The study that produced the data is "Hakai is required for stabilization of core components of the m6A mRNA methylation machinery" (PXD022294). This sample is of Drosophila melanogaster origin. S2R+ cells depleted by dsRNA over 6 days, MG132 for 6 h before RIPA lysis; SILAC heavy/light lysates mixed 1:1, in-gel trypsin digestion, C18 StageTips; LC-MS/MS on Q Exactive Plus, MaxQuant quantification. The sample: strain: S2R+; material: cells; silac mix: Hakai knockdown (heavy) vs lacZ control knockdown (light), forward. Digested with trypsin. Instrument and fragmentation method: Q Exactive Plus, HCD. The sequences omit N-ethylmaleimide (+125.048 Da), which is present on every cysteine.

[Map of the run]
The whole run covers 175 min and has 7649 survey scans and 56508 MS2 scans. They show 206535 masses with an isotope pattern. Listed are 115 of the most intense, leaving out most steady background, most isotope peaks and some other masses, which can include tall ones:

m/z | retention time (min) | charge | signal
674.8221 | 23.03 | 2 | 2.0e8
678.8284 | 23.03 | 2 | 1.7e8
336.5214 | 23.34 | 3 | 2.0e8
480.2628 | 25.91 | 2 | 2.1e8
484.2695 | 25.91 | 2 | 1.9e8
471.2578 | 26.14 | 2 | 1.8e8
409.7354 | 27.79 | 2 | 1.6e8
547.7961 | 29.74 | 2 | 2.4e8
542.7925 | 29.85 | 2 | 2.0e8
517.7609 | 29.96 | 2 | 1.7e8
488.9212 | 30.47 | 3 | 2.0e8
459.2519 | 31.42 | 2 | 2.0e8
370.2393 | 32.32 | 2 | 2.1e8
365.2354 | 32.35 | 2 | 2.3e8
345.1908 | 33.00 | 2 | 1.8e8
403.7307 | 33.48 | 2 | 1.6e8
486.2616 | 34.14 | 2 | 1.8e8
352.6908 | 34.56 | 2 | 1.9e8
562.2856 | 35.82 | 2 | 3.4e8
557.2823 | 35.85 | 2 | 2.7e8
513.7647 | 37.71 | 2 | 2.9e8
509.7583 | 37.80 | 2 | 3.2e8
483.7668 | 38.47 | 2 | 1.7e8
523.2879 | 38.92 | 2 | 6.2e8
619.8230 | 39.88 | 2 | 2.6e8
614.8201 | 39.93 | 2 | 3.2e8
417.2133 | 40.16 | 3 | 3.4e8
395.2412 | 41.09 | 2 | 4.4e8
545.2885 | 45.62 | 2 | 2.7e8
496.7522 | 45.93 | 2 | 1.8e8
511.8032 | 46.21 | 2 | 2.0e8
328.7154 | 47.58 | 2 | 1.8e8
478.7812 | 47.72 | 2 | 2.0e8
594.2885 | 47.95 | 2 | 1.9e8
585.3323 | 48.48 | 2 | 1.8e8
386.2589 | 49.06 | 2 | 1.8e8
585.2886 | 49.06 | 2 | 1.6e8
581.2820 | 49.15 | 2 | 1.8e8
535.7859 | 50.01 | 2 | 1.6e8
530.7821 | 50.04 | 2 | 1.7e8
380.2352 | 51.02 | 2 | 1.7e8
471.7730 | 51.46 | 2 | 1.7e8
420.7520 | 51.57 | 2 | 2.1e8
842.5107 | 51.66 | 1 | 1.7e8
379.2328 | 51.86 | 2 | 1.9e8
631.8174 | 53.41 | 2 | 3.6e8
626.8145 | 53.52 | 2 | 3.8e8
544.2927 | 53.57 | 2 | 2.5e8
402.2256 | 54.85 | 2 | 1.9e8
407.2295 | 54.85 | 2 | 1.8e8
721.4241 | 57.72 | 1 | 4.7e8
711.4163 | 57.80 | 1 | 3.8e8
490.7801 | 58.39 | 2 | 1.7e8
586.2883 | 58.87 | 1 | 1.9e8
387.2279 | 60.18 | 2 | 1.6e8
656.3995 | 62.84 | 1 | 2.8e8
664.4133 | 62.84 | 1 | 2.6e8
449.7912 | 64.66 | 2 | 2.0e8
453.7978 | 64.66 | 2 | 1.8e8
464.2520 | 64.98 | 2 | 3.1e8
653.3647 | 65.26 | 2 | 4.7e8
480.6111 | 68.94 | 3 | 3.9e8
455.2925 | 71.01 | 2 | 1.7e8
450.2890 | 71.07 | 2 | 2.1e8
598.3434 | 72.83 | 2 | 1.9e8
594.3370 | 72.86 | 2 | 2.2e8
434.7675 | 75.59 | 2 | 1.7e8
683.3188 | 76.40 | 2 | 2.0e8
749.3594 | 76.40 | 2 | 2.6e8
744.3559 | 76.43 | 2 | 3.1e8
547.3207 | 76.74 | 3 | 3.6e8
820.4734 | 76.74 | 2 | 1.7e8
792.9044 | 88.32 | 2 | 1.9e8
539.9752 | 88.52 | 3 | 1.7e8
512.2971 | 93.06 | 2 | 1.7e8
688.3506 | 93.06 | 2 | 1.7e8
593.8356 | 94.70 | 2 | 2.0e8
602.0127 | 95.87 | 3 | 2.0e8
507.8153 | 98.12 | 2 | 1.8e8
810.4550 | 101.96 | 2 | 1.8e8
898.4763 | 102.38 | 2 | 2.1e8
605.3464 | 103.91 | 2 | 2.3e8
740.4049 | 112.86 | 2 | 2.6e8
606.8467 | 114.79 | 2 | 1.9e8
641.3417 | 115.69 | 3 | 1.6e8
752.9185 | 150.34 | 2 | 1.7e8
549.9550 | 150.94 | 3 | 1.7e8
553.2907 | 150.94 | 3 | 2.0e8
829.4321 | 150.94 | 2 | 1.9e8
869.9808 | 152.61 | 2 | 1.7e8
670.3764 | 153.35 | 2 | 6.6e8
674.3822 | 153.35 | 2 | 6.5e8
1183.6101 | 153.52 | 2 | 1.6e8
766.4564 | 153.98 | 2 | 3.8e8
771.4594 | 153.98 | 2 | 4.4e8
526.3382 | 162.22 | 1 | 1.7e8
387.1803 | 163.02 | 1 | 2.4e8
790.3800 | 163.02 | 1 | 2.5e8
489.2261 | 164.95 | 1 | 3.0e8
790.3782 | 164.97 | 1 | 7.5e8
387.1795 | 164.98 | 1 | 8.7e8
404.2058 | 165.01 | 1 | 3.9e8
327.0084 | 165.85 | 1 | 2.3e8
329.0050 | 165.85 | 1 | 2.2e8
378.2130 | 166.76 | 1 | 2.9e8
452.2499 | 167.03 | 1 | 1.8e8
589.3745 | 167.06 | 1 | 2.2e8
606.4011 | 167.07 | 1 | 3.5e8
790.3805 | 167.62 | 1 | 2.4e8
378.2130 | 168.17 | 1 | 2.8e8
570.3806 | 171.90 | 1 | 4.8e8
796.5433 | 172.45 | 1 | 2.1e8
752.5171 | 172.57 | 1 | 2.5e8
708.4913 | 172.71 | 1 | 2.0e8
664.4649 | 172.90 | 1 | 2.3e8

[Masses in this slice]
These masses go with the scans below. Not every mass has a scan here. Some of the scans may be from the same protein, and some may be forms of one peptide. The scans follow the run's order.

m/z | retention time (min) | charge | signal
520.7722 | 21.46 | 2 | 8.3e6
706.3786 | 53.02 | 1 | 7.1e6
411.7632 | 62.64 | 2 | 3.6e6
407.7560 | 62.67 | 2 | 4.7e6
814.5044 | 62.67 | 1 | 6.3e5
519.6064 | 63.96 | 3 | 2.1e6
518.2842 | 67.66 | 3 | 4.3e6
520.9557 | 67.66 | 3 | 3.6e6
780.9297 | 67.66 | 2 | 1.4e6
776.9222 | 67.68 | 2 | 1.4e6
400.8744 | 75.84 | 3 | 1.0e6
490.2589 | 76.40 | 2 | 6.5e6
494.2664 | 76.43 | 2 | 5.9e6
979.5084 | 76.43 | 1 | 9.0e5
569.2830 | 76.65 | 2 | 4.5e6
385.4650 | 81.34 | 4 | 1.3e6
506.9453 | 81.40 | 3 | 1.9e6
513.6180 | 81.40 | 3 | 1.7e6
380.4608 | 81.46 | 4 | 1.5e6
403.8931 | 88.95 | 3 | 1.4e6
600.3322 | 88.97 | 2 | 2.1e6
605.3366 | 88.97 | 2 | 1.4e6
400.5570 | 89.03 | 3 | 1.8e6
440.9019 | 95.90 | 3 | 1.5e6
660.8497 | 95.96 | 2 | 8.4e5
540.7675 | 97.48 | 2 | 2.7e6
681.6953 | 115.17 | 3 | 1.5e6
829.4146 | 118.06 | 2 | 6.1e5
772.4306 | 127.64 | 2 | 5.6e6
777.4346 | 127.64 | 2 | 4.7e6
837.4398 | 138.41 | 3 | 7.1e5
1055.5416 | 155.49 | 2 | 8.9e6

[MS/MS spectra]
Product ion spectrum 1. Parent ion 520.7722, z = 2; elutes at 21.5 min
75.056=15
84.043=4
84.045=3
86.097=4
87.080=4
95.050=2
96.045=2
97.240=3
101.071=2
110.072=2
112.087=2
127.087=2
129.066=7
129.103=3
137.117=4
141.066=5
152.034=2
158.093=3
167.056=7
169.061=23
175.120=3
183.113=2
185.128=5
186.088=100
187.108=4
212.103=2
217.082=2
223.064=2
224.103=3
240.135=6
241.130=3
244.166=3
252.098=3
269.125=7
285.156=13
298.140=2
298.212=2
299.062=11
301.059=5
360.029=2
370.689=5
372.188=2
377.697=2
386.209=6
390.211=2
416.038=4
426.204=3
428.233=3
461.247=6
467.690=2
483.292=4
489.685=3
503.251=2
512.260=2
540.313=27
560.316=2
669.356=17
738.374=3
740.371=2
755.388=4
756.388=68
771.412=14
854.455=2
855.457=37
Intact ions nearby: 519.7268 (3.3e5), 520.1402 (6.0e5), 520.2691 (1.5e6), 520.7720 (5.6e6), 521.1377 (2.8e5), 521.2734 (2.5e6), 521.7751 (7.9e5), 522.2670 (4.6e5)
Fragment matches: 185.128 is y1; 298.212 is y2; 483.292 is y4; 540.313 is y5; 669.356 is y6; 756.388 is y7; 855.457 is y8; 428.233 is y8++; 186.088 is b2; 285.156 is b3; 372.188 is b4; 738.374 is y7-H2O; 169.061 is b2-NH3; 158.093 is a2; 512.260 is precursor-NH3++; 187.108 is VS internal; 217.082 is SE internal; 84.045 is E-H2O immonium; 86.097 is L/I immonium; 101.071 is Q immonium
Ranked matches:
#1 GQVSEGGQLR(+10) (prob. 0.99)
Protein: LD13361p (Snx27, Q9W486)

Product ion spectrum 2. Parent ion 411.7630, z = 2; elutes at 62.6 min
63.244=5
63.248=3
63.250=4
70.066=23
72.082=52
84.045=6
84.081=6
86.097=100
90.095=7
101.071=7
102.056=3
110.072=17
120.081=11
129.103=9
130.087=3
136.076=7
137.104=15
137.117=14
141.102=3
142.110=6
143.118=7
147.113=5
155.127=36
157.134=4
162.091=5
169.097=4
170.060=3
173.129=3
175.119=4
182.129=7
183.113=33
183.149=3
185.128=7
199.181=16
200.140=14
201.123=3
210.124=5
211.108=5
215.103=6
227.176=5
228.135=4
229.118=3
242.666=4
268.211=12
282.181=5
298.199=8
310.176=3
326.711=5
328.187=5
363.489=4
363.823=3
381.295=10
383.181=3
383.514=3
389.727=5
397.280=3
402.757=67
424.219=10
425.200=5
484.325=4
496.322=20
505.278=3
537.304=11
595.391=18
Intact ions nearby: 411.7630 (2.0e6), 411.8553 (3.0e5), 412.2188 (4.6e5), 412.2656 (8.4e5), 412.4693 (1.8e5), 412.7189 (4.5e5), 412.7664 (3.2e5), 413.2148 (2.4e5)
Fragment matches: 155.127 is y1; 268.211 is y2; 381.295 is y3; 496.322 is y4; 595.391 is y5; 298.199 is y5++; 228.135 is b2; 137.117 is y1-H2O; 210.124 is b2-H2O; 211.108 is b2-NH3; 310.176 is b3-NH3; 424.219 is b4-H2O; 425.200 is b4-NH3; 537.304 is b5-H2O; 101.071 is a1; 200.140 is a2; 402.757 is precursor-H2O++; 199.181 is LI-CO internal; 201.123 is DL-CO internal; 215.103 is VD internal; 227.176 is LI internal; 229.118 is DL internal; 328.187 is VDL internal; 72.082 is V immonium; 84.045 is Q-NH3 immonium; 86.097 is L/I immonium
Ranked matches:
#1 QVVDLIK(+8) (prob. 0.99)
Protein: LD13361p (Snx27, Q9W486)

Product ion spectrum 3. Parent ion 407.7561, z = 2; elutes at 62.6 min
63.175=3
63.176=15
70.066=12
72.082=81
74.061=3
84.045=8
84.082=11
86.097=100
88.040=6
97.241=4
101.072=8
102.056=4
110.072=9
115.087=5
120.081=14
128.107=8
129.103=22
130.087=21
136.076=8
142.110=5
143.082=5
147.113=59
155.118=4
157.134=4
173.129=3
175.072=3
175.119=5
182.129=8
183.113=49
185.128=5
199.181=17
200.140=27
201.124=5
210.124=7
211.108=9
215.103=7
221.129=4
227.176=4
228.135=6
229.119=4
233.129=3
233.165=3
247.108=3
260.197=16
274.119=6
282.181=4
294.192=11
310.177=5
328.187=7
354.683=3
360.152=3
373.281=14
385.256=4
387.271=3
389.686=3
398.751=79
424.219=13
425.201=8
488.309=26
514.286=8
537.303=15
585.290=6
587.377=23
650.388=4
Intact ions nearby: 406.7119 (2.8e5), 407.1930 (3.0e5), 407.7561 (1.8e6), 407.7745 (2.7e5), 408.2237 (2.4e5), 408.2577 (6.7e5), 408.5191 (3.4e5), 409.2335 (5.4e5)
Compared with scan 2, the neutral mass is about 8.01 Da lighter. Shared peaks include scan 2's b2. Shifted by that mass: scan 2's y1 to 147.113, y2 to 260.197, y3 to 373.281, y4 to 488.309, y5 to 587.377.
Fragment matches: 147.113 is y1; 260.197 is y2; 373.281 is y3; 488.309 is y4; 587.377 is y5; 294.192 is y5++; 228.135 is b2; 129.103 is y1-H2O; 130.087 is y1-NH3; 210.124 is b2-H2O; 211.108 is b2-NH3; 310.177 is b3-NH3; 424.219 is b4-H2O; 425.201 is b4-NH3; 537.303 is b5-H2O; 650.388 is b6-H2O; 101.072 is a1; 200.140 is a2; 398.751 is precursor-H2O++; 199.181 is LI-CO internal; 201.124 is DL-CO internal; 215.103 is VD internal; 227.176 is LI internal; 229.119 is DL internal; 328.187 is VDL internal; 72.082 is V immonium; 84.045 is Q-NH3 immonium; 84.082 is K-NH3 immonium; 86.097 is L/I immonium; 88.040 is D immonium
Ranked matches:
#1 QVVDLIK (prob. 0.90)
Protein: LD13361p (Snx27, Q9W486)

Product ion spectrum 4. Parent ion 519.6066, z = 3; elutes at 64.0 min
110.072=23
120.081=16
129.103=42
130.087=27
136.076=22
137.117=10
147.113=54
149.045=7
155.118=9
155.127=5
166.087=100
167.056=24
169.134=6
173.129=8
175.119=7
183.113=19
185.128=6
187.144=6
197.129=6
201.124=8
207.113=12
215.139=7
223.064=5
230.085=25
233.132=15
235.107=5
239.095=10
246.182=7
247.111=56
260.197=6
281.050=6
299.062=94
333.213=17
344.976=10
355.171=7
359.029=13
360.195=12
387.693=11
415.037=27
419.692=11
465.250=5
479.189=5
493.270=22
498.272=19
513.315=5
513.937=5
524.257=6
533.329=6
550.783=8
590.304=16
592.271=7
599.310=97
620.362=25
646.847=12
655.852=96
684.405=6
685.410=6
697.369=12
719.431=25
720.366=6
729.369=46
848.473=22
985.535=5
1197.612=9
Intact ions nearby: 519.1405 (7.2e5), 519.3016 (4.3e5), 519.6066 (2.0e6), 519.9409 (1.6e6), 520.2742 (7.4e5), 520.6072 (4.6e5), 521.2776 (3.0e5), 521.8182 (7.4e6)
Fragment matches: 147.113 is y1; 246.182 is y2; 333.213 is y3; 533.329 is y5; 620.362 is y6; 719.431 is y7; 848.473 is y8; 985.535 is y9; 493.270 is y9++; 550.783 is y10++; 1197.612 is y11; 599.310 is y11++; 655.852 is y12++; 729.369 is y13++; 247.111 is b2; 360.195 is b3; 355.171 is b6++; 419.692 is b7++; 129.103 is y1-H2O; 130.087 is y1-NH3; 590.304 is y11-H2O++; 646.847 is y12-H2O++; 697.369 is y13-CH4SO++; 720.366 is y13-H2O++; 183.113 is b2-CH4SO; 498.272 is precursor-CH4SO+++; 173.129 is TV-CO internal; 201.124 is TV internal; 479.189 is PDHE internal; 110.072 is H immonium
Ranked matches:
#1 VM(ox)LPDHEVSTVSVK (prob. 0.99)
Protein: LD13361p (Snx27, Q9W486)

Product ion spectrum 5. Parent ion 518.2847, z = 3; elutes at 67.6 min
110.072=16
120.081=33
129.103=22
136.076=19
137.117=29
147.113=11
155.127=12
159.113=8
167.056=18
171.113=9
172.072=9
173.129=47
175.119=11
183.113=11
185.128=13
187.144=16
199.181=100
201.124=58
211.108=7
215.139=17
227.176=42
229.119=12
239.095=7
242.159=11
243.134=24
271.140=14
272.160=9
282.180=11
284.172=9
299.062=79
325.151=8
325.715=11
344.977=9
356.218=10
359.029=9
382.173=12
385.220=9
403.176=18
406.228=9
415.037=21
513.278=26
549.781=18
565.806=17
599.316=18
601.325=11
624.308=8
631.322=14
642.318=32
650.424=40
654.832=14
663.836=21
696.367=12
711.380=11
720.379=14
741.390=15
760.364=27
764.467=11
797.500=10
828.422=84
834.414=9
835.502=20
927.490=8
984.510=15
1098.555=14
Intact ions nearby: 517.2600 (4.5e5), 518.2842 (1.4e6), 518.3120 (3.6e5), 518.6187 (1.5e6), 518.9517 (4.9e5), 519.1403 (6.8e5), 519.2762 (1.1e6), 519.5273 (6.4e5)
Fragment matches: 147.113 is y1; 284.172 is y2; 385.220 is y3; 513.278 is y5; 642.318 is y6; 741.390 is y7; 828.422 is y8; 927.490 is y9; 984.510 is y10; 1098.555 is y11; 549.781 is y11++; 599.316 is y12++; 663.836 is y13++; 720.379 is y14++; 227.176 is b2; 356.218 is b3; 129.103 is y1-H2O; 624.308 is y6-H2O; 654.832 is y13-H2O++; 711.380 is y14-H2O++; 199.181 is a2; 271.140 is VNG internal; 110.072 is H immonium
Ranked matches:
#1 ILEVNGVSVEGATHK (prob. 0.99)
Protein: LD13361p (Snx27, Q9W486)

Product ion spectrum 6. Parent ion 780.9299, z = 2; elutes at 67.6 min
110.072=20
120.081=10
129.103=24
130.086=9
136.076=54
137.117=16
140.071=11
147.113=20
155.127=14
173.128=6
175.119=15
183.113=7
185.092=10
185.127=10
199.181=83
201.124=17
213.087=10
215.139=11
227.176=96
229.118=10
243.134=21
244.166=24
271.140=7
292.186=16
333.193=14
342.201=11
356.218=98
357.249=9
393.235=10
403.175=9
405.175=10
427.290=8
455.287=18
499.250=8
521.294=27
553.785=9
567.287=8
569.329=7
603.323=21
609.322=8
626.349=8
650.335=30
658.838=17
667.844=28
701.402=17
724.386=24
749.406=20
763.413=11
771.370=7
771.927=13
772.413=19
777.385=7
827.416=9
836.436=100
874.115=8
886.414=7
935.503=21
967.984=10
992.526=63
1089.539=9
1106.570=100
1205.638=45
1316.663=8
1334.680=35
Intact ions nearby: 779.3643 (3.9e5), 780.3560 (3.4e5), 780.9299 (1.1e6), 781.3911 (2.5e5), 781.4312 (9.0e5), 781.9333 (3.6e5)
Relative to scan 5, the neutral mass is about 8.01 Da heavier. The peaks in common include that scan's b2 and b3. Moved by the same mass: that scan's y1 to 155.127, y2 to 292.186, y3 to 393.235, y5 to 521.294, y6 to 650.335.
Fragment matches: 155.127 is y1; 292.186 is y2; 393.235 is y3; 521.294 is y5; 650.335 is y6; 749.406 is y7; 836.436 is y8; 935.503 is y9; 992.526 is y10; 1106.570 is y11; 553.785 is y11++; 1205.638 is y12; 603.323 is y12++; 1334.680 is y13; 667.844 is y13++; 724.386 is y14++; 227.176 is b2; 356.218 is b3; 455.287 is b4; 569.329 is b5; 626.349 is b6; 137.117 is y1-H2O; 1089.539 is y11-NH3; 1316.663 is y13-H2O; 658.838 is y13-H2O++; 609.322 is b6-NH3; 199.181 is a2; 427.290 is a4; 771.927 is precursor-H2O++; 772.413 is precursor-NH3++; 201.124 is EV-CO internal; 215.139 is LE-CO internal; 229.118 is EV internal; 243.134 is LE internal; 271.140 is VNG internal; 342.201 is LEV internal; 110.072 is H immonium
Ranked matches:
#1 ILEVNGVSVEGATHK(+8) (prob. 0.99)
Protein: LD13361p (Snx27, Q9W486)

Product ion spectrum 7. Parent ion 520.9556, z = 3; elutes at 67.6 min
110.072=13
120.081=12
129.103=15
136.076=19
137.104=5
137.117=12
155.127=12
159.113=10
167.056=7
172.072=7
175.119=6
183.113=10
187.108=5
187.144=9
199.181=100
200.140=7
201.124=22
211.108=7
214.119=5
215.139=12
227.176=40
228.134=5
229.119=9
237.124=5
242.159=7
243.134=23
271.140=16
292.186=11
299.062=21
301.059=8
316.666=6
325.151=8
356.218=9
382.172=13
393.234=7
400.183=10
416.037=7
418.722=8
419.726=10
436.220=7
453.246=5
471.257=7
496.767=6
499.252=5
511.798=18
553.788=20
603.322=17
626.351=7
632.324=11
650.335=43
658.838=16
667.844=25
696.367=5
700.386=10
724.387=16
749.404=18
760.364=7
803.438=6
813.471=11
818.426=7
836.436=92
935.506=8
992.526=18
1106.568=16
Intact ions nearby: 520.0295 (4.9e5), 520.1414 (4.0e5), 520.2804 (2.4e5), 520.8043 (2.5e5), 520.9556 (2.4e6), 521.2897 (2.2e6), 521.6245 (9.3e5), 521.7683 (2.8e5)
Same neutral mass as scan 6, at another charge and at about the same time. Shared peaks include scan 6's y8, y9, y10, y11, y11++, y12++, y13++ and y14++.
Fragment matches: 155.127 is y1; 292.186 is y2; 393.234 is y3; 650.335 is y6; 749.404 is y7; 836.436 is y8; 418.722 is y8++; 935.506 is y9; 992.526 is y10; 496.767 is y10++; 1106.568 is y11; 553.788 is y11++; 603.322 is y12++; 667.844 is y13++; 724.387 is y14++; 227.176 is b2; 356.218 is b3; 626.351 is b6; 137.117 is y1-H2O; 632.324 is y6-H2O; 316.666 is y6-H2O++; 818.426 is y8-H2O; 658.838 is y13-H2O++; 199.181 is a2; 159.113 is VS-CO internal; 172.072 is NG internal; 187.108 is VS internal; 201.124 is EV-CO internal; 211.108 is EV-H2O internal; 214.119 is VN internal; 215.139 is LE-CO internal; 229.119 is EV internal; 243.134 is LE internal; 271.140 is VNG internal; 400.183 is EVNG internal; 110.072 is H immonium
Ranked matches:
#1 ILEVNGVSVEGATHK(+8) (prob. 0.99)
Protein: LD13361p (Snx27, Q9W486)

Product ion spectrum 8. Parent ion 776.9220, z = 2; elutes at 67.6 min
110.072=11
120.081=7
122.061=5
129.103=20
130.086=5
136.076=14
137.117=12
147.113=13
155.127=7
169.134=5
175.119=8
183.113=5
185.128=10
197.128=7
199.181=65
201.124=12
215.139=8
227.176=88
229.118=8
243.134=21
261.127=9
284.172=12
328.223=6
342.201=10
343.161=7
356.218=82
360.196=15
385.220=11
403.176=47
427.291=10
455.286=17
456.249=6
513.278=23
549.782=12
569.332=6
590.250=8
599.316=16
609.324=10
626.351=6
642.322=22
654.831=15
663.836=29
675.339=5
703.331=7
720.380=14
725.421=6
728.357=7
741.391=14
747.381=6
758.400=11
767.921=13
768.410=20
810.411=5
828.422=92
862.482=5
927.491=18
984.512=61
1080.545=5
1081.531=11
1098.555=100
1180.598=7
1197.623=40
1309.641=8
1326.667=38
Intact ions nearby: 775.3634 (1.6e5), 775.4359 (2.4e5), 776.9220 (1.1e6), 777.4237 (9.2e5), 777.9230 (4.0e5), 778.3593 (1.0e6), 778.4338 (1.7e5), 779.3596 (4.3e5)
The same neutral mass as scan 5, in a different charge state and at about the same time. The peaks in common include scan 5's y8, y9, y10, y11, y11++, y12++, y13++ and y14++.
Fragment matches: 147.113 is y1; 284.172 is y2; 385.220 is y3; 513.278 is y5; 642.322 is y6; 741.391 is y7; 828.422 is y8; 927.491 is y9; 984.512 is y10; 1098.555 is y11; 549.782 is y11++; 1197.623 is y12; 599.316 is y12++; 1326.667 is y13; 663.836 is y13++; 720.380 is y14++; 227.176 is b2; 356.218 is b3; 455.286 is b4; 569.332 is b5; 626.351 is b6; 725.421 is b7; 129.103 is y1-H2O; 130.086 is y1-NH3; 810.411 is y8-H2O; 1081.531 is y11-NH3; 1180.598 is y12-NH3; 1309.641 is y13-NH3; 654.831 is y13-H2O++; 609.324 is b6-NH3; 199.181 is a2; 328.223 is a3; 427.291 is a4; 767.921 is precursor-H2O++; 768.410 is precursor-NH3++; 201.124 is EV-CO internal; 215.139 is LE-CO internal; 229.118 is EV internal; 243.134 is LE internal; 342.201 is LEV internal; 343.161 is EVN internal; 456.249 is LEVN internal; 110.072 is H immonium
Ranked matches:
#1 ILEVNGVSVEGATHK (prob. 0.99)
Protein: LD13361p (Snx27, Q9W486)

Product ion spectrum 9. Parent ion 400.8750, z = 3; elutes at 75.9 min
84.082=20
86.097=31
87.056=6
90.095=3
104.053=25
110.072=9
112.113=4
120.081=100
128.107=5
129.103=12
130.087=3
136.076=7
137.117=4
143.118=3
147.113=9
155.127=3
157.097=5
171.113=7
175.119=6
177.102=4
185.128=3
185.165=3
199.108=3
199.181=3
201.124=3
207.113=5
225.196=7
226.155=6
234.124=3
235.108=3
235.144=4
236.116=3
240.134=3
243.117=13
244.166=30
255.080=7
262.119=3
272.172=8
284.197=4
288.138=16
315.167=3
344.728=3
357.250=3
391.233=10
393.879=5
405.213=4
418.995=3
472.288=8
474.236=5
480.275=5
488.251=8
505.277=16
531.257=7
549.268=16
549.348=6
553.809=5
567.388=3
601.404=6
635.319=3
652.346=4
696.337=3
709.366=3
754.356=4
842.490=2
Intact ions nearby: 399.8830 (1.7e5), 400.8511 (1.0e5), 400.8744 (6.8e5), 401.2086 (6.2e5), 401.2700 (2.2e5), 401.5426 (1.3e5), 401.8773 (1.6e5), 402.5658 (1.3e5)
Fragment matches: 147.113 is y1; 244.166 is y2; 391.233 is y3; 505.277 is y4; 652.346 is y5; 709.366 is y6; 405.213 is b3; 549.268 is b5; 696.337 is b6; 129.103 is y1-H2O; 130.087 is y1-NH3; 226.155 is y2-H2O; 488.251 is y4-NH3; 635.319 is y5-NH3; 240.134 is b2-H2O; 474.236 is b4-H2O; 531.257 is b5-H2O; 207.113 is FS-CO internal; 234.124 is FN-CO internal; 235.108 is FS internal; 262.119 is FN internal; 84.082 is K-NH3 immonium; 87.056 is N immonium; 120.081 is F immonium
Ranked matches:
#1 KEFSGFNFPK (prob. 0.99)
Protein: LD13361p (Snx27, Q9W486)

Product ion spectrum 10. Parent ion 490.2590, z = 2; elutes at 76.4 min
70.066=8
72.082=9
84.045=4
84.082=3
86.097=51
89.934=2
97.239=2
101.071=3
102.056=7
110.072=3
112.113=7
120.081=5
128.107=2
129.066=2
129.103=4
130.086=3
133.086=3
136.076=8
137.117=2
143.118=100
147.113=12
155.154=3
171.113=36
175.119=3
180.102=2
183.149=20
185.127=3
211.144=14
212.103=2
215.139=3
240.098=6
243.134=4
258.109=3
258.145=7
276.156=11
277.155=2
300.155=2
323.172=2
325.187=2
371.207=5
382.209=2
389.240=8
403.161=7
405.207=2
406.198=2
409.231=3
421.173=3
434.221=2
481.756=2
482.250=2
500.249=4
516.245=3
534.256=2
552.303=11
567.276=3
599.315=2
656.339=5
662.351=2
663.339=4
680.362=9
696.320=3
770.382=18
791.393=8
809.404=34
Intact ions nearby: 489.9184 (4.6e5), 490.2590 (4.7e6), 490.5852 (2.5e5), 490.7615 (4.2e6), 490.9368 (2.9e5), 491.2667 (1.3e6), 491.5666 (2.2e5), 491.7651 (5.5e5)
Fragment matches: 147.113 is y1; 276.156 is y2; 389.240 is y3; 552.303 is y4; 680.362 is y5; 809.404 is y6; 405.207 is y6++; 171.113 is b2; 300.155 is b3; 129.103 is y1-H2O; 130.086 is y1-NH3; 258.145 is y2-H2O; 662.351 is y5-H2O; 663.339 is y5-NH3; 791.393 is y6-H2O; 143.118 is a2; 215.139 is LE-CO internal; 240.098 is EQ-H2O internal; 243.134 is LE internal; 258.109 is EQ internal; 277.155 is YL internal; 403.161 is EQY-H2O internal; 406.198 is YLE internal; 421.173 is EQY internal; 534.256 is LEQY internal; 84.045 is E-H2O immonium; 84.082 is K-NH3 immonium; 86.097 is L/I immonium; 101.071 is Q immonium; 102.056 is E immonium; 136.076 is Y immonium
Ranked matches:
#1 GLEQYLEK (prob. 0.99)
Protein: LD13361p (Snx27, Q9W486)

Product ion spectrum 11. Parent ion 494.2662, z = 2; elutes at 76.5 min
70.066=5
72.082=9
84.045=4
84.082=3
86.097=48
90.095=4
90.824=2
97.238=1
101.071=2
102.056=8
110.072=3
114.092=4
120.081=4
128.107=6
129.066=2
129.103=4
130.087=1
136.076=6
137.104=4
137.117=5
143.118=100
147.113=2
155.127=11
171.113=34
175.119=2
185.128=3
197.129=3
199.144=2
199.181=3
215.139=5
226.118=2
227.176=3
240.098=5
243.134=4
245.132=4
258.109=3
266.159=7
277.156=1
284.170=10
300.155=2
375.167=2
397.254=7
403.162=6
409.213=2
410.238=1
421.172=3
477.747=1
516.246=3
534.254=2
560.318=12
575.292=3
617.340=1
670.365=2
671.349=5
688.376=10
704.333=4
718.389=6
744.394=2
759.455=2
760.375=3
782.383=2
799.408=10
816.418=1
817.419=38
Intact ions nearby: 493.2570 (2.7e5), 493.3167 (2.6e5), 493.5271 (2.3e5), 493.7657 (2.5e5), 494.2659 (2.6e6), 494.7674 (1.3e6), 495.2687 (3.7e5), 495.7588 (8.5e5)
Relative to scan 10, the neutral mass is about 8.01 Da heavier. Recurring here: that scan's b2 and b3. Shifted by that mass: that scan's y1 to 155.127, y2 to 284.170, y3 to 397.254, y4 to 560.318, y5 to 688.376.
Fragment matches: 155.127 is y1; 284.170 is y2; 397.254 is y3; 560.318 is y4; 688.376 is y5; 817.419 is y6; 409.213 is y6++; 171.113 is b2; 300.155 is b3; 137.117 is y1-H2O; 266.159 is y2-H2O; 670.365 is y5-H2O; 671.349 is y5-NH3; 799.408 is y6-H2O; 143.118 is a2; 215.139 is LE-CO internal; 240.098 is EQ-H2O internal; 243.134 is LE internal; 258.109 is EQ internal; 277.156 is YL internal; 403.162 is EQY-H2O internal; 421.172 is EQY internal; 534.254 is LEQY internal; 84.045 is E-H2O immonium; 86.097 is L/I immonium; 101.071 is Q immonium; 102.056 is E immonium; 136.076 is Y immonium
Ranked matches:
#1 GLEQYLEK(+8) (prob. 0.99)
Protein: LD13361p (Snx27, Q9W486)

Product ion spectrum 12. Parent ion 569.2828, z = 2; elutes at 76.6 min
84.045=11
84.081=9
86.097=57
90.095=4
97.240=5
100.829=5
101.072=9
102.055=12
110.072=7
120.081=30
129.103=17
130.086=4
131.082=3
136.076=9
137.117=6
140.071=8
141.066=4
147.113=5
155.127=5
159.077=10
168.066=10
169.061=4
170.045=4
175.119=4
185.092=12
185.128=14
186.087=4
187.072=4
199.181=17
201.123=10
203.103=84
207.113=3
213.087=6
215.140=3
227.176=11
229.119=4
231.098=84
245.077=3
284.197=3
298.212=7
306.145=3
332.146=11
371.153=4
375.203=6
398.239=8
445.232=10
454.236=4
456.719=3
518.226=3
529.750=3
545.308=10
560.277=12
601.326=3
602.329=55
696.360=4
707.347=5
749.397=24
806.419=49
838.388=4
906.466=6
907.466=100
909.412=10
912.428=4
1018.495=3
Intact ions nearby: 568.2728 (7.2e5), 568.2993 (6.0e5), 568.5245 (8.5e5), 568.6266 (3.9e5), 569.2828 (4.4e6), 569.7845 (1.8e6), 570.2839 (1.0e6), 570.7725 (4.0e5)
Fragment matches: 185.128 is y1; 284.197 is y2; 398.239 is y3; 545.308 is y4; 602.329 is y5; 749.397 is y6; 375.203 is y6++; 806.419 is y7; 907.466 is y8; 454.236 is y8++; 231.098 is b2; 332.146 is b3; 445.232 is y8-H2O++; 1018.495 is y9-H2O; 213.087 is b2-H2O; 371.153 is b4-H2O; 518.226 is b5-H2O; 203.103 is a2; 560.277 is precursor-H2O++; 131.082 is TG-CO internal; 141.066 is TG-H2O internal; 159.077 is TG internal; 306.145 is TGF internal; 84.045 is E-H2O immonium; 102.055 is E immonium; 120.081 is F immonium
Ranked matches:
#1 TETGFGFNVR(+10) (prob. 0.99)
Protein: LD13361p (Snx27, Q9W486)

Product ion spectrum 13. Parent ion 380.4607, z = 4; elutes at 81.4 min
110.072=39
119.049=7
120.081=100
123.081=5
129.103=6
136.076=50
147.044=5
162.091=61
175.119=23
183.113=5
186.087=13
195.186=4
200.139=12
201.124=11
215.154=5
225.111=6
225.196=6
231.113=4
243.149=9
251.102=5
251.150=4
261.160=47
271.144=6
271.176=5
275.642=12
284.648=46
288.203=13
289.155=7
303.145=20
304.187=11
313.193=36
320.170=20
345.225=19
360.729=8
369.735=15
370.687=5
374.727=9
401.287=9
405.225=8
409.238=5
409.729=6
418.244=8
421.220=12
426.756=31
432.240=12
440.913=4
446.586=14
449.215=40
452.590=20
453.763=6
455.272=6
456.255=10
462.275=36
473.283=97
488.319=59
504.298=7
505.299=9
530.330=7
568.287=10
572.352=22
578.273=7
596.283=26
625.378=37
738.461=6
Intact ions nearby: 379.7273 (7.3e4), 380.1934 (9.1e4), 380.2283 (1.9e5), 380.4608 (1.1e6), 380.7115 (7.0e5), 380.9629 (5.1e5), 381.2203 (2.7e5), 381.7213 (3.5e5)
Fragment matches: 175.119 is y1; 288.203 is y2; 401.287 is y3; 488.319 is y4; 625.378 is y5; 313.193 is y5++; 738.461 is y6; 369.735 is y6++; 426.756 is y7++; 462.275 is y8++; 452.590 is y11+++; 320.170 is b2; 449.215 is b3; 225.111 is b3++; 596.283 is b4; 271.176 is y2-NH3; 304.187 is y5-H2O++; 360.729 is y6-H2O++; 418.244 is y7-NH3++; 453.763 is y8-NH3++; 303.145 is b2-NH3; 578.273 is b4-H2O; 421.220 is a3; 568.287 is a4; 183.113 is SL-H2O internal; 186.087 is AN internal; 201.124 is SL internal; 251.150 is LH internal; 110.072 is H immonium; 120.081 is F immonium; 136.076 is Y immonium
Ranked matches:
#1 YREFANLHSLLR (prob. 0.99)
Protein: LD13361p (Snx27, Q9W486)

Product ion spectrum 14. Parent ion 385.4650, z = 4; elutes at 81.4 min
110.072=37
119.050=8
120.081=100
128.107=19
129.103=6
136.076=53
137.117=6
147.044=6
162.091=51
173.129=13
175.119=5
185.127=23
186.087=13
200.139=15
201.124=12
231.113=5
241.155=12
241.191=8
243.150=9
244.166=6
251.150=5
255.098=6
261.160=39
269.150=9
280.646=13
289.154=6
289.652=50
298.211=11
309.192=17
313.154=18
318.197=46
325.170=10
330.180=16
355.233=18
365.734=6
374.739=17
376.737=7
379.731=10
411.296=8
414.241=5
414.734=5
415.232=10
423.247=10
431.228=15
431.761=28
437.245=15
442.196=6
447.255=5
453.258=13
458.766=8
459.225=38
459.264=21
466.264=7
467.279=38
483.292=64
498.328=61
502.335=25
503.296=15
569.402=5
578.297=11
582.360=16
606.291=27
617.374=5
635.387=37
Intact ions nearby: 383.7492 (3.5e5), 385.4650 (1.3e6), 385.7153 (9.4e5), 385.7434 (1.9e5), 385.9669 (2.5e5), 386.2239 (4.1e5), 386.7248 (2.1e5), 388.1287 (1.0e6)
Fragment matches: 185.127 is y1; 298.211 is y2; 411.296 is y3; 498.328 is y4; 635.387 is y5; 318.197 is y5++; 374.739 is y6++; 431.761 is y7++; 467.279 is y8++; 459.264 is y11+++; 330.180 is b2; 459.225 is b3; 606.291 is b4; 241.155 is y4-NH3++; 617.374 is y5-H2O; 309.192 is y5-H2O++; 365.734 is y6-H2O++; 423.247 is y7-NH3++; 458.766 is y8-NH3++; 313.154 is b2-NH3; 442.196 is b3-NH3; 431.228 is a3; 578.297 is a4; 173.129 is SL-CO internal; 186.087 is AN internal; 201.124 is SL internal; 251.150 is LH internal; 110.072 is H immonium; 120.081 is F immonium; 136.076 is Y immonium
Ranked matches:
#1 YR(+10)EFANLHSLLR(+10) (prob. 0.99)
Protein: LD13361p (Snx27, Q9W486)

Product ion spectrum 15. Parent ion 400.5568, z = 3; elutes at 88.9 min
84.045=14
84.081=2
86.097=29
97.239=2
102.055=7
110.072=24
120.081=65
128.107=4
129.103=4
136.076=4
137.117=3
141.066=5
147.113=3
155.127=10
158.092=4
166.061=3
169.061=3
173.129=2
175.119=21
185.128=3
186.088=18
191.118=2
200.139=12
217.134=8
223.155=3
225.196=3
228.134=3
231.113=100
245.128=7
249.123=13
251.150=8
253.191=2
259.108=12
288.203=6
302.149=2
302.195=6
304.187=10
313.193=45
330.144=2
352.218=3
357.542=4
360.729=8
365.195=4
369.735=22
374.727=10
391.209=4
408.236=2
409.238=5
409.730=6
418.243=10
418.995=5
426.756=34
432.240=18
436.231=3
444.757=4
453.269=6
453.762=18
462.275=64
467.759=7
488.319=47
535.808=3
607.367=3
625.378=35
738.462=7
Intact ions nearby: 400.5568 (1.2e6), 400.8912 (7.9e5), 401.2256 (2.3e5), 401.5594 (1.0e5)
Relative to scan 13, this peptide measures about 319.17 Da lighter. Recurring here: scan 13's y2, y4, y5, y5++, y6, y6++, y7++ and y8++.
Fragment matches: 175.119 is y1; 288.203 is y2; 488.319 is y4; 625.378 is y5; 313.193 is y5++; 738.462 is y6; 369.735 is y6++; 426.756 is y7++; 462.275 is y8++; 535.808 is y9++; 357.542 is y9+++; 158.092 is y1-NH3; 607.367 is y5-H2O; 304.187 is y5-H2O++; 360.729 is y6-H2O++; 418.243 is y7-NH3++; 453.269 is y8-H2O++; 453.762 is y8-NH3++; 259.108 is b2-H2O; 330.144 is b3-H2O; 102.055 is a1; 249.123 is a2; 186.088 is AN internal; 200.139 is NL-CO internal; 223.155 is LH-CO internal; 228.134 is NL internal; 251.150 is LH internal; 365.195 is NLH internal; 436.231 is ANLH internal; 84.045 is E-H2O immonium; 86.097 is L/I immonium; 110.072 is H immonium; 120.081 is F immonium
Ranked matches:
#1 EFANLHSLLR (prob. 0.99)
Protein: LD13361p (Snx27, Q9W486)

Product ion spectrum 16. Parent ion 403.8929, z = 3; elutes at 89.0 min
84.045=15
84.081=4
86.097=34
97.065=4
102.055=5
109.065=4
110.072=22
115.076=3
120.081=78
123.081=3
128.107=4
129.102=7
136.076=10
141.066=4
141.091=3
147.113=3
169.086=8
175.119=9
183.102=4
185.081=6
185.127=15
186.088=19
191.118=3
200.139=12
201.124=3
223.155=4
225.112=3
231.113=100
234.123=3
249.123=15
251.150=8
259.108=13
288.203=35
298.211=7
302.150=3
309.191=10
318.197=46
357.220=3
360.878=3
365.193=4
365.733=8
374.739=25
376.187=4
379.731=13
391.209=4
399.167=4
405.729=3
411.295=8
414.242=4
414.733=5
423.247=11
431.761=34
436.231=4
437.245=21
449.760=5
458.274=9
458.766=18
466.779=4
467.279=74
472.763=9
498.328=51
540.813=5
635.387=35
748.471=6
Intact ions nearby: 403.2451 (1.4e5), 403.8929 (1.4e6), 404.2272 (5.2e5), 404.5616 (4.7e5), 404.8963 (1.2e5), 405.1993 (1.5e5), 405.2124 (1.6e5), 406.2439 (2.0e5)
Against scan 15, the neutral mass is about 10.01 Da heavier. Moved by the same mass, divided by the ion's charge: that scan's y1 to 185.127, y2 to 298.211, y4 to 498.328, y5 to 635.387, y5++ to 318.197.
Fragment matches: 185.127 is y1; 298.211 is y2; 411.295 is y3; 498.328 is y4; 635.387 is y5; 318.197 is y5++; 748.471 is y6; 374.739 is y6++; 431.761 is y7++; 467.279 is y8++; 540.813 is y9++; 360.878 is y9+++; 309.191 is y5-H2O++; 365.733 is y6-H2O++; 423.247 is y7-NH3++; 458.274 is y8-H2O++; 458.766 is y8-NH3++; 259.108 is b2-H2O; 102.055 is a1; 249.123 is a2; 186.088 is AN internal; 201.124 is SL internal; 223.155 is LH-CO internal; 251.150 is LH internal; 365.193 is NLH internal; 436.231 is ANLH internal; 84.045 is E-H2O immonium; 86.097 is L/I immonium; 110.072 is H immonium; 120.081 is F immonium
Ranked matches:
#1 EFANLHSLLR(+10) (prob. 0.99)
Protein: LD13361p (Snx27, Q9W486)

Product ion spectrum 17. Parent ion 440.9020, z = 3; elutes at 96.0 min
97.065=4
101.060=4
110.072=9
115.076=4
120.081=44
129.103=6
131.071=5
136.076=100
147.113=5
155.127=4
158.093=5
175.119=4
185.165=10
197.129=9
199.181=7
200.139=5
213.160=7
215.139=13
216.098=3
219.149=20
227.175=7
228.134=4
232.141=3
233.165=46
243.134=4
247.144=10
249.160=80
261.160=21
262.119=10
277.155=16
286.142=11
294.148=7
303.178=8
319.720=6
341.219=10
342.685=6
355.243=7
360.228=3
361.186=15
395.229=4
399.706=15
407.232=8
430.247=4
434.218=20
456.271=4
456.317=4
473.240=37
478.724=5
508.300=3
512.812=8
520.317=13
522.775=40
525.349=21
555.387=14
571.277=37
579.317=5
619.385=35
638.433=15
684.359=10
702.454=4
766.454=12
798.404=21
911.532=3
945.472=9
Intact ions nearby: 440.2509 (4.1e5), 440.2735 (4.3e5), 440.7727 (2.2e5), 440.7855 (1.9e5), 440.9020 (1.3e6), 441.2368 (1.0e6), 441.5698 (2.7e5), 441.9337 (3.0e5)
Fragment matches: 175.119 is y1; 232.141 is y2; 303.178 is y3; 434.218 is y4; 571.277 is y5; 286.142 is y5++; 684.359 is y6; 342.685 is y6++; 798.404 is y7; 399.706 is y7++; 945.472 is y8; 473.240 is y8++; 522.775 is y9++; 579.317 is y10++; 277.155 is b2; 158.093 is y1-NH3; 249.160 is a2; 185.165 is IV-CO internal; 200.139 is NI-CO internal; 213.160 is IV internal; 219.149 is VF-CO internal; 228.134 is NI internal; 247.144 is VF internal; 262.119 is FN internal; 361.186 is VFN internal; 110.072 is H immonium; 120.081 is F immonium; 136.076 is Y immonium
Ranked matches:
#1 YIVFNIHMAGR (prob. 0.99)
Protein: LD13361p (Snx27, Q9W486)
Probably co-isolated: LFVLLM(ox)K (2+), giving 147.113 is y1; 261.160 is b2; 294.148 is y2; 360.228 is b3; 407.232 is y3; 520.317 is y4; 619.385 is y5; 766.454 is y6

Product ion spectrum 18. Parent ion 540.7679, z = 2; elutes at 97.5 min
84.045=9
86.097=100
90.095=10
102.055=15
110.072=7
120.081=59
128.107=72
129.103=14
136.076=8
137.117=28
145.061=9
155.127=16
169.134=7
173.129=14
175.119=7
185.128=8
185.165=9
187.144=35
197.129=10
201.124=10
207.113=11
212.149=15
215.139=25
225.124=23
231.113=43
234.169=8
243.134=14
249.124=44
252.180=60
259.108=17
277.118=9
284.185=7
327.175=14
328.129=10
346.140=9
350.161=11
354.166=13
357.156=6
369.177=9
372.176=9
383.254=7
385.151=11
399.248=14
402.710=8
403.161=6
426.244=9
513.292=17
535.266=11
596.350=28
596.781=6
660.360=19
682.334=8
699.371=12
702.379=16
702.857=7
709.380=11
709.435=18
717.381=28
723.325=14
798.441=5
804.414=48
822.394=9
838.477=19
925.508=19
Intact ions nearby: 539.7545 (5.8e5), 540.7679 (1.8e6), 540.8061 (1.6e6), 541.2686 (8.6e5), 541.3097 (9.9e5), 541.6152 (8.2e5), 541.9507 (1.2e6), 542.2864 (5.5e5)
Fragment matches: 155.127 is y1; 252.180 is y2; 399.248 is y3; 513.292 is y4; 660.360 is y5; 717.381 is y6; 804.414 is y7; 402.710 is y7++; 277.118 is b2; 137.117 is y1-H2O; 234.169 is y2-H2O; 259.108 is b2-H2O; 346.140 is b3-H2O; 403.161 is b4-H2O; 102.055 is a1; 249.124 is a2; 84.045 is E-H2O immonium; 120.081 is F immonium
Ranked matches:
#1 EFSGFNFPK(+8) (prob. 0.99)
Protein: LD13361p (Snx27, Q9W486)

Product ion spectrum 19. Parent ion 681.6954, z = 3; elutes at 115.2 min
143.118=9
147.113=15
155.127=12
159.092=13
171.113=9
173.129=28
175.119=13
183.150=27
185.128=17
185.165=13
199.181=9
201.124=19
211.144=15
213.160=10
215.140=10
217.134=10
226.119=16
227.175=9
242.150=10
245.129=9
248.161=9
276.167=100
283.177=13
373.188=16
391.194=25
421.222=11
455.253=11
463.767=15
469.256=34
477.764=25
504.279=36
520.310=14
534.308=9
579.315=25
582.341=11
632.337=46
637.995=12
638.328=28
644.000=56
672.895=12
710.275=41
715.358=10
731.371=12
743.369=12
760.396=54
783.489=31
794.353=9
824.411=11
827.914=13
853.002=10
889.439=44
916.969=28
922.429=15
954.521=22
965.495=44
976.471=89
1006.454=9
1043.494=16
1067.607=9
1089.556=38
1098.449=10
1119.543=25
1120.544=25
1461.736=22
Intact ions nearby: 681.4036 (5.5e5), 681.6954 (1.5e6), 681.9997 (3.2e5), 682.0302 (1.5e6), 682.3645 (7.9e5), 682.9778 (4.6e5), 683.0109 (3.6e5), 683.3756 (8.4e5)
Fragment matches: 175.119 is y1; 276.167 is y2; 391.194 is y3; 504.279 is y4; 632.337 is y5; 760.396 is y6; 889.439 is y7; 976.471 is y8; 1089.556 is y9; 1461.736 is y12; 731.371 is y12++; 824.411 is y13++; 916.969 is y15++; 965.495 is y16++; 644.000 is y16+++; 211.144 is b2; 582.341 is b5; 954.521 is b8; 477.764 is b8++; 1067.607 is b9; 534.308 is b9++; 373.188 is y3-H2O; 743.369 is y6-NH3; 469.256 is b8-NH3++; 183.150 is a2; 173.129 is LS-CO internal; 201.124 is LS internal; 217.134 is PF-CO internal; 242.150 is QL internal; 245.129 is PF internal; 283.177 is PGK internal; 159.092 is W immonium
Ranked matches:
#1 LPGKWPFQLSEQQLDTR (prob. 0.99)
Protein: LD13361p (Snx27, Q9W486)

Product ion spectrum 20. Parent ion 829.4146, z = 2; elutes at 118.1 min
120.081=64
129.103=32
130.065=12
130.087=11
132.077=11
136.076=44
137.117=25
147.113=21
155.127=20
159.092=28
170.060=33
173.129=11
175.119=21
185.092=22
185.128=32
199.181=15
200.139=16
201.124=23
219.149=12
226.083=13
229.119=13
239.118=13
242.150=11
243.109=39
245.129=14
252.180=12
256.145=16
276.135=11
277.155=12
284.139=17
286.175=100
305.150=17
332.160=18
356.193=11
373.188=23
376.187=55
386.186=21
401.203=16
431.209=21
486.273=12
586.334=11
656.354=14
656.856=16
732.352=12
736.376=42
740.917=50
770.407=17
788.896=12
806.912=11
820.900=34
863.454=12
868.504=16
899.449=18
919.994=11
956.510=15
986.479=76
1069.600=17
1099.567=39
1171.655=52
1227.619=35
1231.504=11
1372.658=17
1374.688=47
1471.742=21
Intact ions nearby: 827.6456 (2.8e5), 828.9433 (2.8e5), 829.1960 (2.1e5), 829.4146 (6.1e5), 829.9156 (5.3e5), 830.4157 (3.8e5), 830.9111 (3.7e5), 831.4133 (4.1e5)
Fragment matches: 185.128 is y1; 286.175 is y2; 401.203 is y3; 770.407 is y6; 899.449 is y7; 986.479 is y8; 1099.567 is y9; 1227.619 is y10; 1374.688 is y11; 1471.742 is y12; 736.376 is y12++; 284.139 is b2; 431.209 is b3; 1372.658 is b11; 256.145 is a2; 820.900 is precursor-NH3++; 173.129 is LS-CO internal; 201.124 is LS internal; 229.119 is LD internal; 242.150 is QL internal; 245.129 is PF internal; 276.135 is FQ internal; 373.188 is PFQ internal; 486.273 is PFQL internal; 120.081 is F immonium; 159.092 is W immonium
Ranked matches:
#1 WPFQLSEQQLDTR(+10) (prob. 0.99)
Protein: LD13361p (Snx27, Q9W486)

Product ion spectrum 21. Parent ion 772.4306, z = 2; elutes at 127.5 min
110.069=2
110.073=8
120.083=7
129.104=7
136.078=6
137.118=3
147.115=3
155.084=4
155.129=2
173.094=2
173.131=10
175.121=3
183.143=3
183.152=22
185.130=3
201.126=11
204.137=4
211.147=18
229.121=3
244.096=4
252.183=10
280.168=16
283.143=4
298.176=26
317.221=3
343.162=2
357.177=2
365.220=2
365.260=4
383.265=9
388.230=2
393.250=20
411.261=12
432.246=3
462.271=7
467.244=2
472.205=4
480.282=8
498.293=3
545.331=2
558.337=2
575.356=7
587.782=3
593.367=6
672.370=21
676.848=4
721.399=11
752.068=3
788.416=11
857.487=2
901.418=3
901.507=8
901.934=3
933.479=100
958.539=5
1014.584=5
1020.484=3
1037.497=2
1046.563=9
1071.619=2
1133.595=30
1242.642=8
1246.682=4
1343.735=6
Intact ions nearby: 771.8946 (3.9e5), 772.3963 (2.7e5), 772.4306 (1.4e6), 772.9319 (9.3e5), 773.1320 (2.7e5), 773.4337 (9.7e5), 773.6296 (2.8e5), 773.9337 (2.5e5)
Fragment matches: 175.121 is y1; 388.230 is y3; 558.337 is y5; 721.399 is y6; 933.479 is y8; 467.244 is y8++; 1046.563 is y9; 1133.595 is y10; 1246.682 is y11; 1343.735 is y12; 672.370 is y12++; 201.126 is b2; 298.176 is b3; 411.261 is b4; 498.293 is b5; 280.168 is b3-H2O; 393.250 is b4-H2O; 480.282 is b5-H2O; 593.367 is b6-H2O; 173.131 is a2; 383.265 is a4; 136.078 is Y immonium
Ranked matches:
#1 SLPISIPDYGIVNR (prob. 0.99)
Protein: LD13361p (Snx27, Q9W486)

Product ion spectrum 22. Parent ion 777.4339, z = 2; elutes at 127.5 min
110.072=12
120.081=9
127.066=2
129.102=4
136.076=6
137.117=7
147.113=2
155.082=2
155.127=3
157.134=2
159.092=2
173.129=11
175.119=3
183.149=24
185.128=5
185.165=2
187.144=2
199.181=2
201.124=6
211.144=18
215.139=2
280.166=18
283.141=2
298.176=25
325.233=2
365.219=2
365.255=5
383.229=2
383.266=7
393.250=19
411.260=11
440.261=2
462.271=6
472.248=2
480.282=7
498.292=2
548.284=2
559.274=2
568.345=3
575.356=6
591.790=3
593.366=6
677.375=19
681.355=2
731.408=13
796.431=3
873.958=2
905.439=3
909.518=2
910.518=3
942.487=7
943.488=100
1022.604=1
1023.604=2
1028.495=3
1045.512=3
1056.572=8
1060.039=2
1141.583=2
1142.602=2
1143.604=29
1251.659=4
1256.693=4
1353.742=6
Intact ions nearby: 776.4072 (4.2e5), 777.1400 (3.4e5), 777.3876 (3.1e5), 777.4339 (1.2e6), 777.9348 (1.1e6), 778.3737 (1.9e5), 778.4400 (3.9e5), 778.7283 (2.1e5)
Against scan 21, this peptide measures about 10.01 Da heavier. Recurring here: scan 21's b2, b3, b4 and b5. Moved by the same mass, divided by the ion's charge: scan 21's y1 to 185.128, y5 to 568.345, y6 to 731.408, y8 to 943.488, y8++ to 472.248.
Fragment matches: 185.128 is y1; 568.345 is y5; 731.408 is y6; 943.488 is y8; 472.248 is y8++; 1056.572 is y9; 1143.604 is y10; 1256.693 is y11; 1353.742 is y12; 677.375 is y12++; 201.124 is b2; 298.176 is b3; 411.260 is b4; 498.292 is b5; 280.166 is b3-H2O; 393.250 is b4-H2O; 480.282 is b5-H2O; 593.366 is b6-H2O; 173.129 is a2; 383.266 is a4; 183.149 is LP-CO internal; 211.144 is LP internal; 136.076 is Y immonium
Ranked matches:
#1 SLPISIPDYGIVNR(+10) (prob. 0.99)
Protein: LD13361p (Snx27, Q9W486)

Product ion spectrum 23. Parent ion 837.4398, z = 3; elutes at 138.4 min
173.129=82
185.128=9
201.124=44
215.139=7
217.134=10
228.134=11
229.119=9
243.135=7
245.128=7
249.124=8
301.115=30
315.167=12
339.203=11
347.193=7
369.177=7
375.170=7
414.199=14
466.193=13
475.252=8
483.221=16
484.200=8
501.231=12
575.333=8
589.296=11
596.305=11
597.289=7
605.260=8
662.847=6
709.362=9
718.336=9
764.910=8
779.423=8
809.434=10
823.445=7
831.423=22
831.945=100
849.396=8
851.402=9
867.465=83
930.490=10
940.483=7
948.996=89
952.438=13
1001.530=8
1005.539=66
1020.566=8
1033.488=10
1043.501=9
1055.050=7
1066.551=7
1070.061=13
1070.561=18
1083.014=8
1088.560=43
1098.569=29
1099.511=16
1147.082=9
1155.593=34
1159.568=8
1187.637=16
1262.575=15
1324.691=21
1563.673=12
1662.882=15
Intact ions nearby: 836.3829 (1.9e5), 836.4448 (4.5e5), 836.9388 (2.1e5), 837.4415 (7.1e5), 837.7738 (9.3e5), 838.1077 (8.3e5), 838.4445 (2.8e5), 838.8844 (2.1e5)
Fragment matches: 347.193 is y3; 475.252 is y5; 589.296 is y6; 718.336 is y7; 831.423 is y8; 930.490 is y9; 1001.530 is y10; 1088.560 is y11; 1187.637 is y12; 1324.691 is y13; 662.847 is y13++; 1662.882 is y16; 831.945 is y16++; 867.465 is y17++; 948.996 is y18++; 1005.539 is y19++; 1070.061 is y20++; 1098.569 is y21++; 1155.593 is y22++; 201.124 is b2; 315.167 is b3; 501.231 is b5; 940.483 is y18-NH3++; 1147.082 is y22-NH3++; 483.221 is b5-H2O; 484.200 is b5-NH3; 596.305 is b6-H2O; 597.289 is b6-NH3; 173.129 is a2; 215.139 is EL-CO internal; 228.134 is IN internal; 243.135 is EL internal; 301.115 is NGE internal; 339.203 is PLQ internal; 414.199 is INGE internal; 575.333 is PLQHV internal; 1070.561 is y20++ isotope
Ranked matches:
#1 SINGELYAPLQHVSAVLENGAAEK (prob. 0.99)
Protein: LD13361p (Snx27, Q9W486)

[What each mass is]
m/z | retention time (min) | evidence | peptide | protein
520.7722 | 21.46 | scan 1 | GQVSEGGQLR(+10) | Snx27
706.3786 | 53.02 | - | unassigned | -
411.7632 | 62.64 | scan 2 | QVVDLIK(+8) | Snx27
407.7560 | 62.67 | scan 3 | QVVDLIK | Snx27
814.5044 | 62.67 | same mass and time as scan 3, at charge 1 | QVVDLIK | Snx27
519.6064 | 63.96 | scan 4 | VM(ox)LPDHEVSTVSVK | Snx27
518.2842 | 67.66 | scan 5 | ILEVNGVSVEGATHK | Snx27
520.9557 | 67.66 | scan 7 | ILEVNGVSVEGATHK(+8) | Snx27
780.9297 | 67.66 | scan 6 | ILEVNGVSVEGATHK(+8) | Snx27
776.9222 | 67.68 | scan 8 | ILEVNGVSVEGATHK | Snx27
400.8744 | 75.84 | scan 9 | KEFSGFNFPK | Snx27
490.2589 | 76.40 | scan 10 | GLEQYLEK | Snx27
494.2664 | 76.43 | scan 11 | GLEQYLEK(+8) | Snx27
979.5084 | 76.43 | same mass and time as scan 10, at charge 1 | GLEQYLEK | Snx27
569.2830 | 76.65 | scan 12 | TETGFGFNVR(+10) | Snx27
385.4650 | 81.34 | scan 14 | YR(+10)EFANLHSLLR(+10) | Snx27
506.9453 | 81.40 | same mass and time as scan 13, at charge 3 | YREFANLHSLLR | Snx27
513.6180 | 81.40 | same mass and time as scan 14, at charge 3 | YR(+10)EFANLHSLLR(+10) | Snx27
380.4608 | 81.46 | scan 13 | YREFANLHSLLR | Snx27
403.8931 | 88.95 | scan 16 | EFANLHSLLR(+10) | Snx27
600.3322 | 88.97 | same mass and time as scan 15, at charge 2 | EFANLHSLLR | Snx27
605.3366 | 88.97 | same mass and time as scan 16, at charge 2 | EFANLHSLLR(+10) | Snx27
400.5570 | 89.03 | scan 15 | EFANLHSLLR | Snx27
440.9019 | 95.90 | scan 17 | YIVFNIHMAGR | Snx27
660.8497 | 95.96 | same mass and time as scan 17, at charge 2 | YIVFNIHMAGR | Snx27
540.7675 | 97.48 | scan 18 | EFSGFNFPK(+8) | Snx27
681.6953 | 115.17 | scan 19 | LPGKWPFQLSEQQLDTR | Snx27
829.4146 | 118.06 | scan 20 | WPFQLSEQQLDTR(+10) | Snx27
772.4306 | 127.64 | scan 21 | SLPISIPDYGIVNR | Snx27
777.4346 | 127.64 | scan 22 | SLPISIPDYGIVNR(+10) | Snx27
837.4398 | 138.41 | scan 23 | SINGELYAPLQHVSAVLENGAAEK | Snx27
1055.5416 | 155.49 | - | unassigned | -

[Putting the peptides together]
- Scans 1, 2, 3, 4, 5, 6, 7, 8, 9, 10, 11, 12, 13, 14, 15, 16, 17, 18, 19, 20, 21, 22 and 23: 15 peptides of LD13361p (Snx27, Q9W486). These scans cover residues 54-97, 106-127, 167-180, 185-195, 202-240, 243-250 and 283-296 of its 531 residues.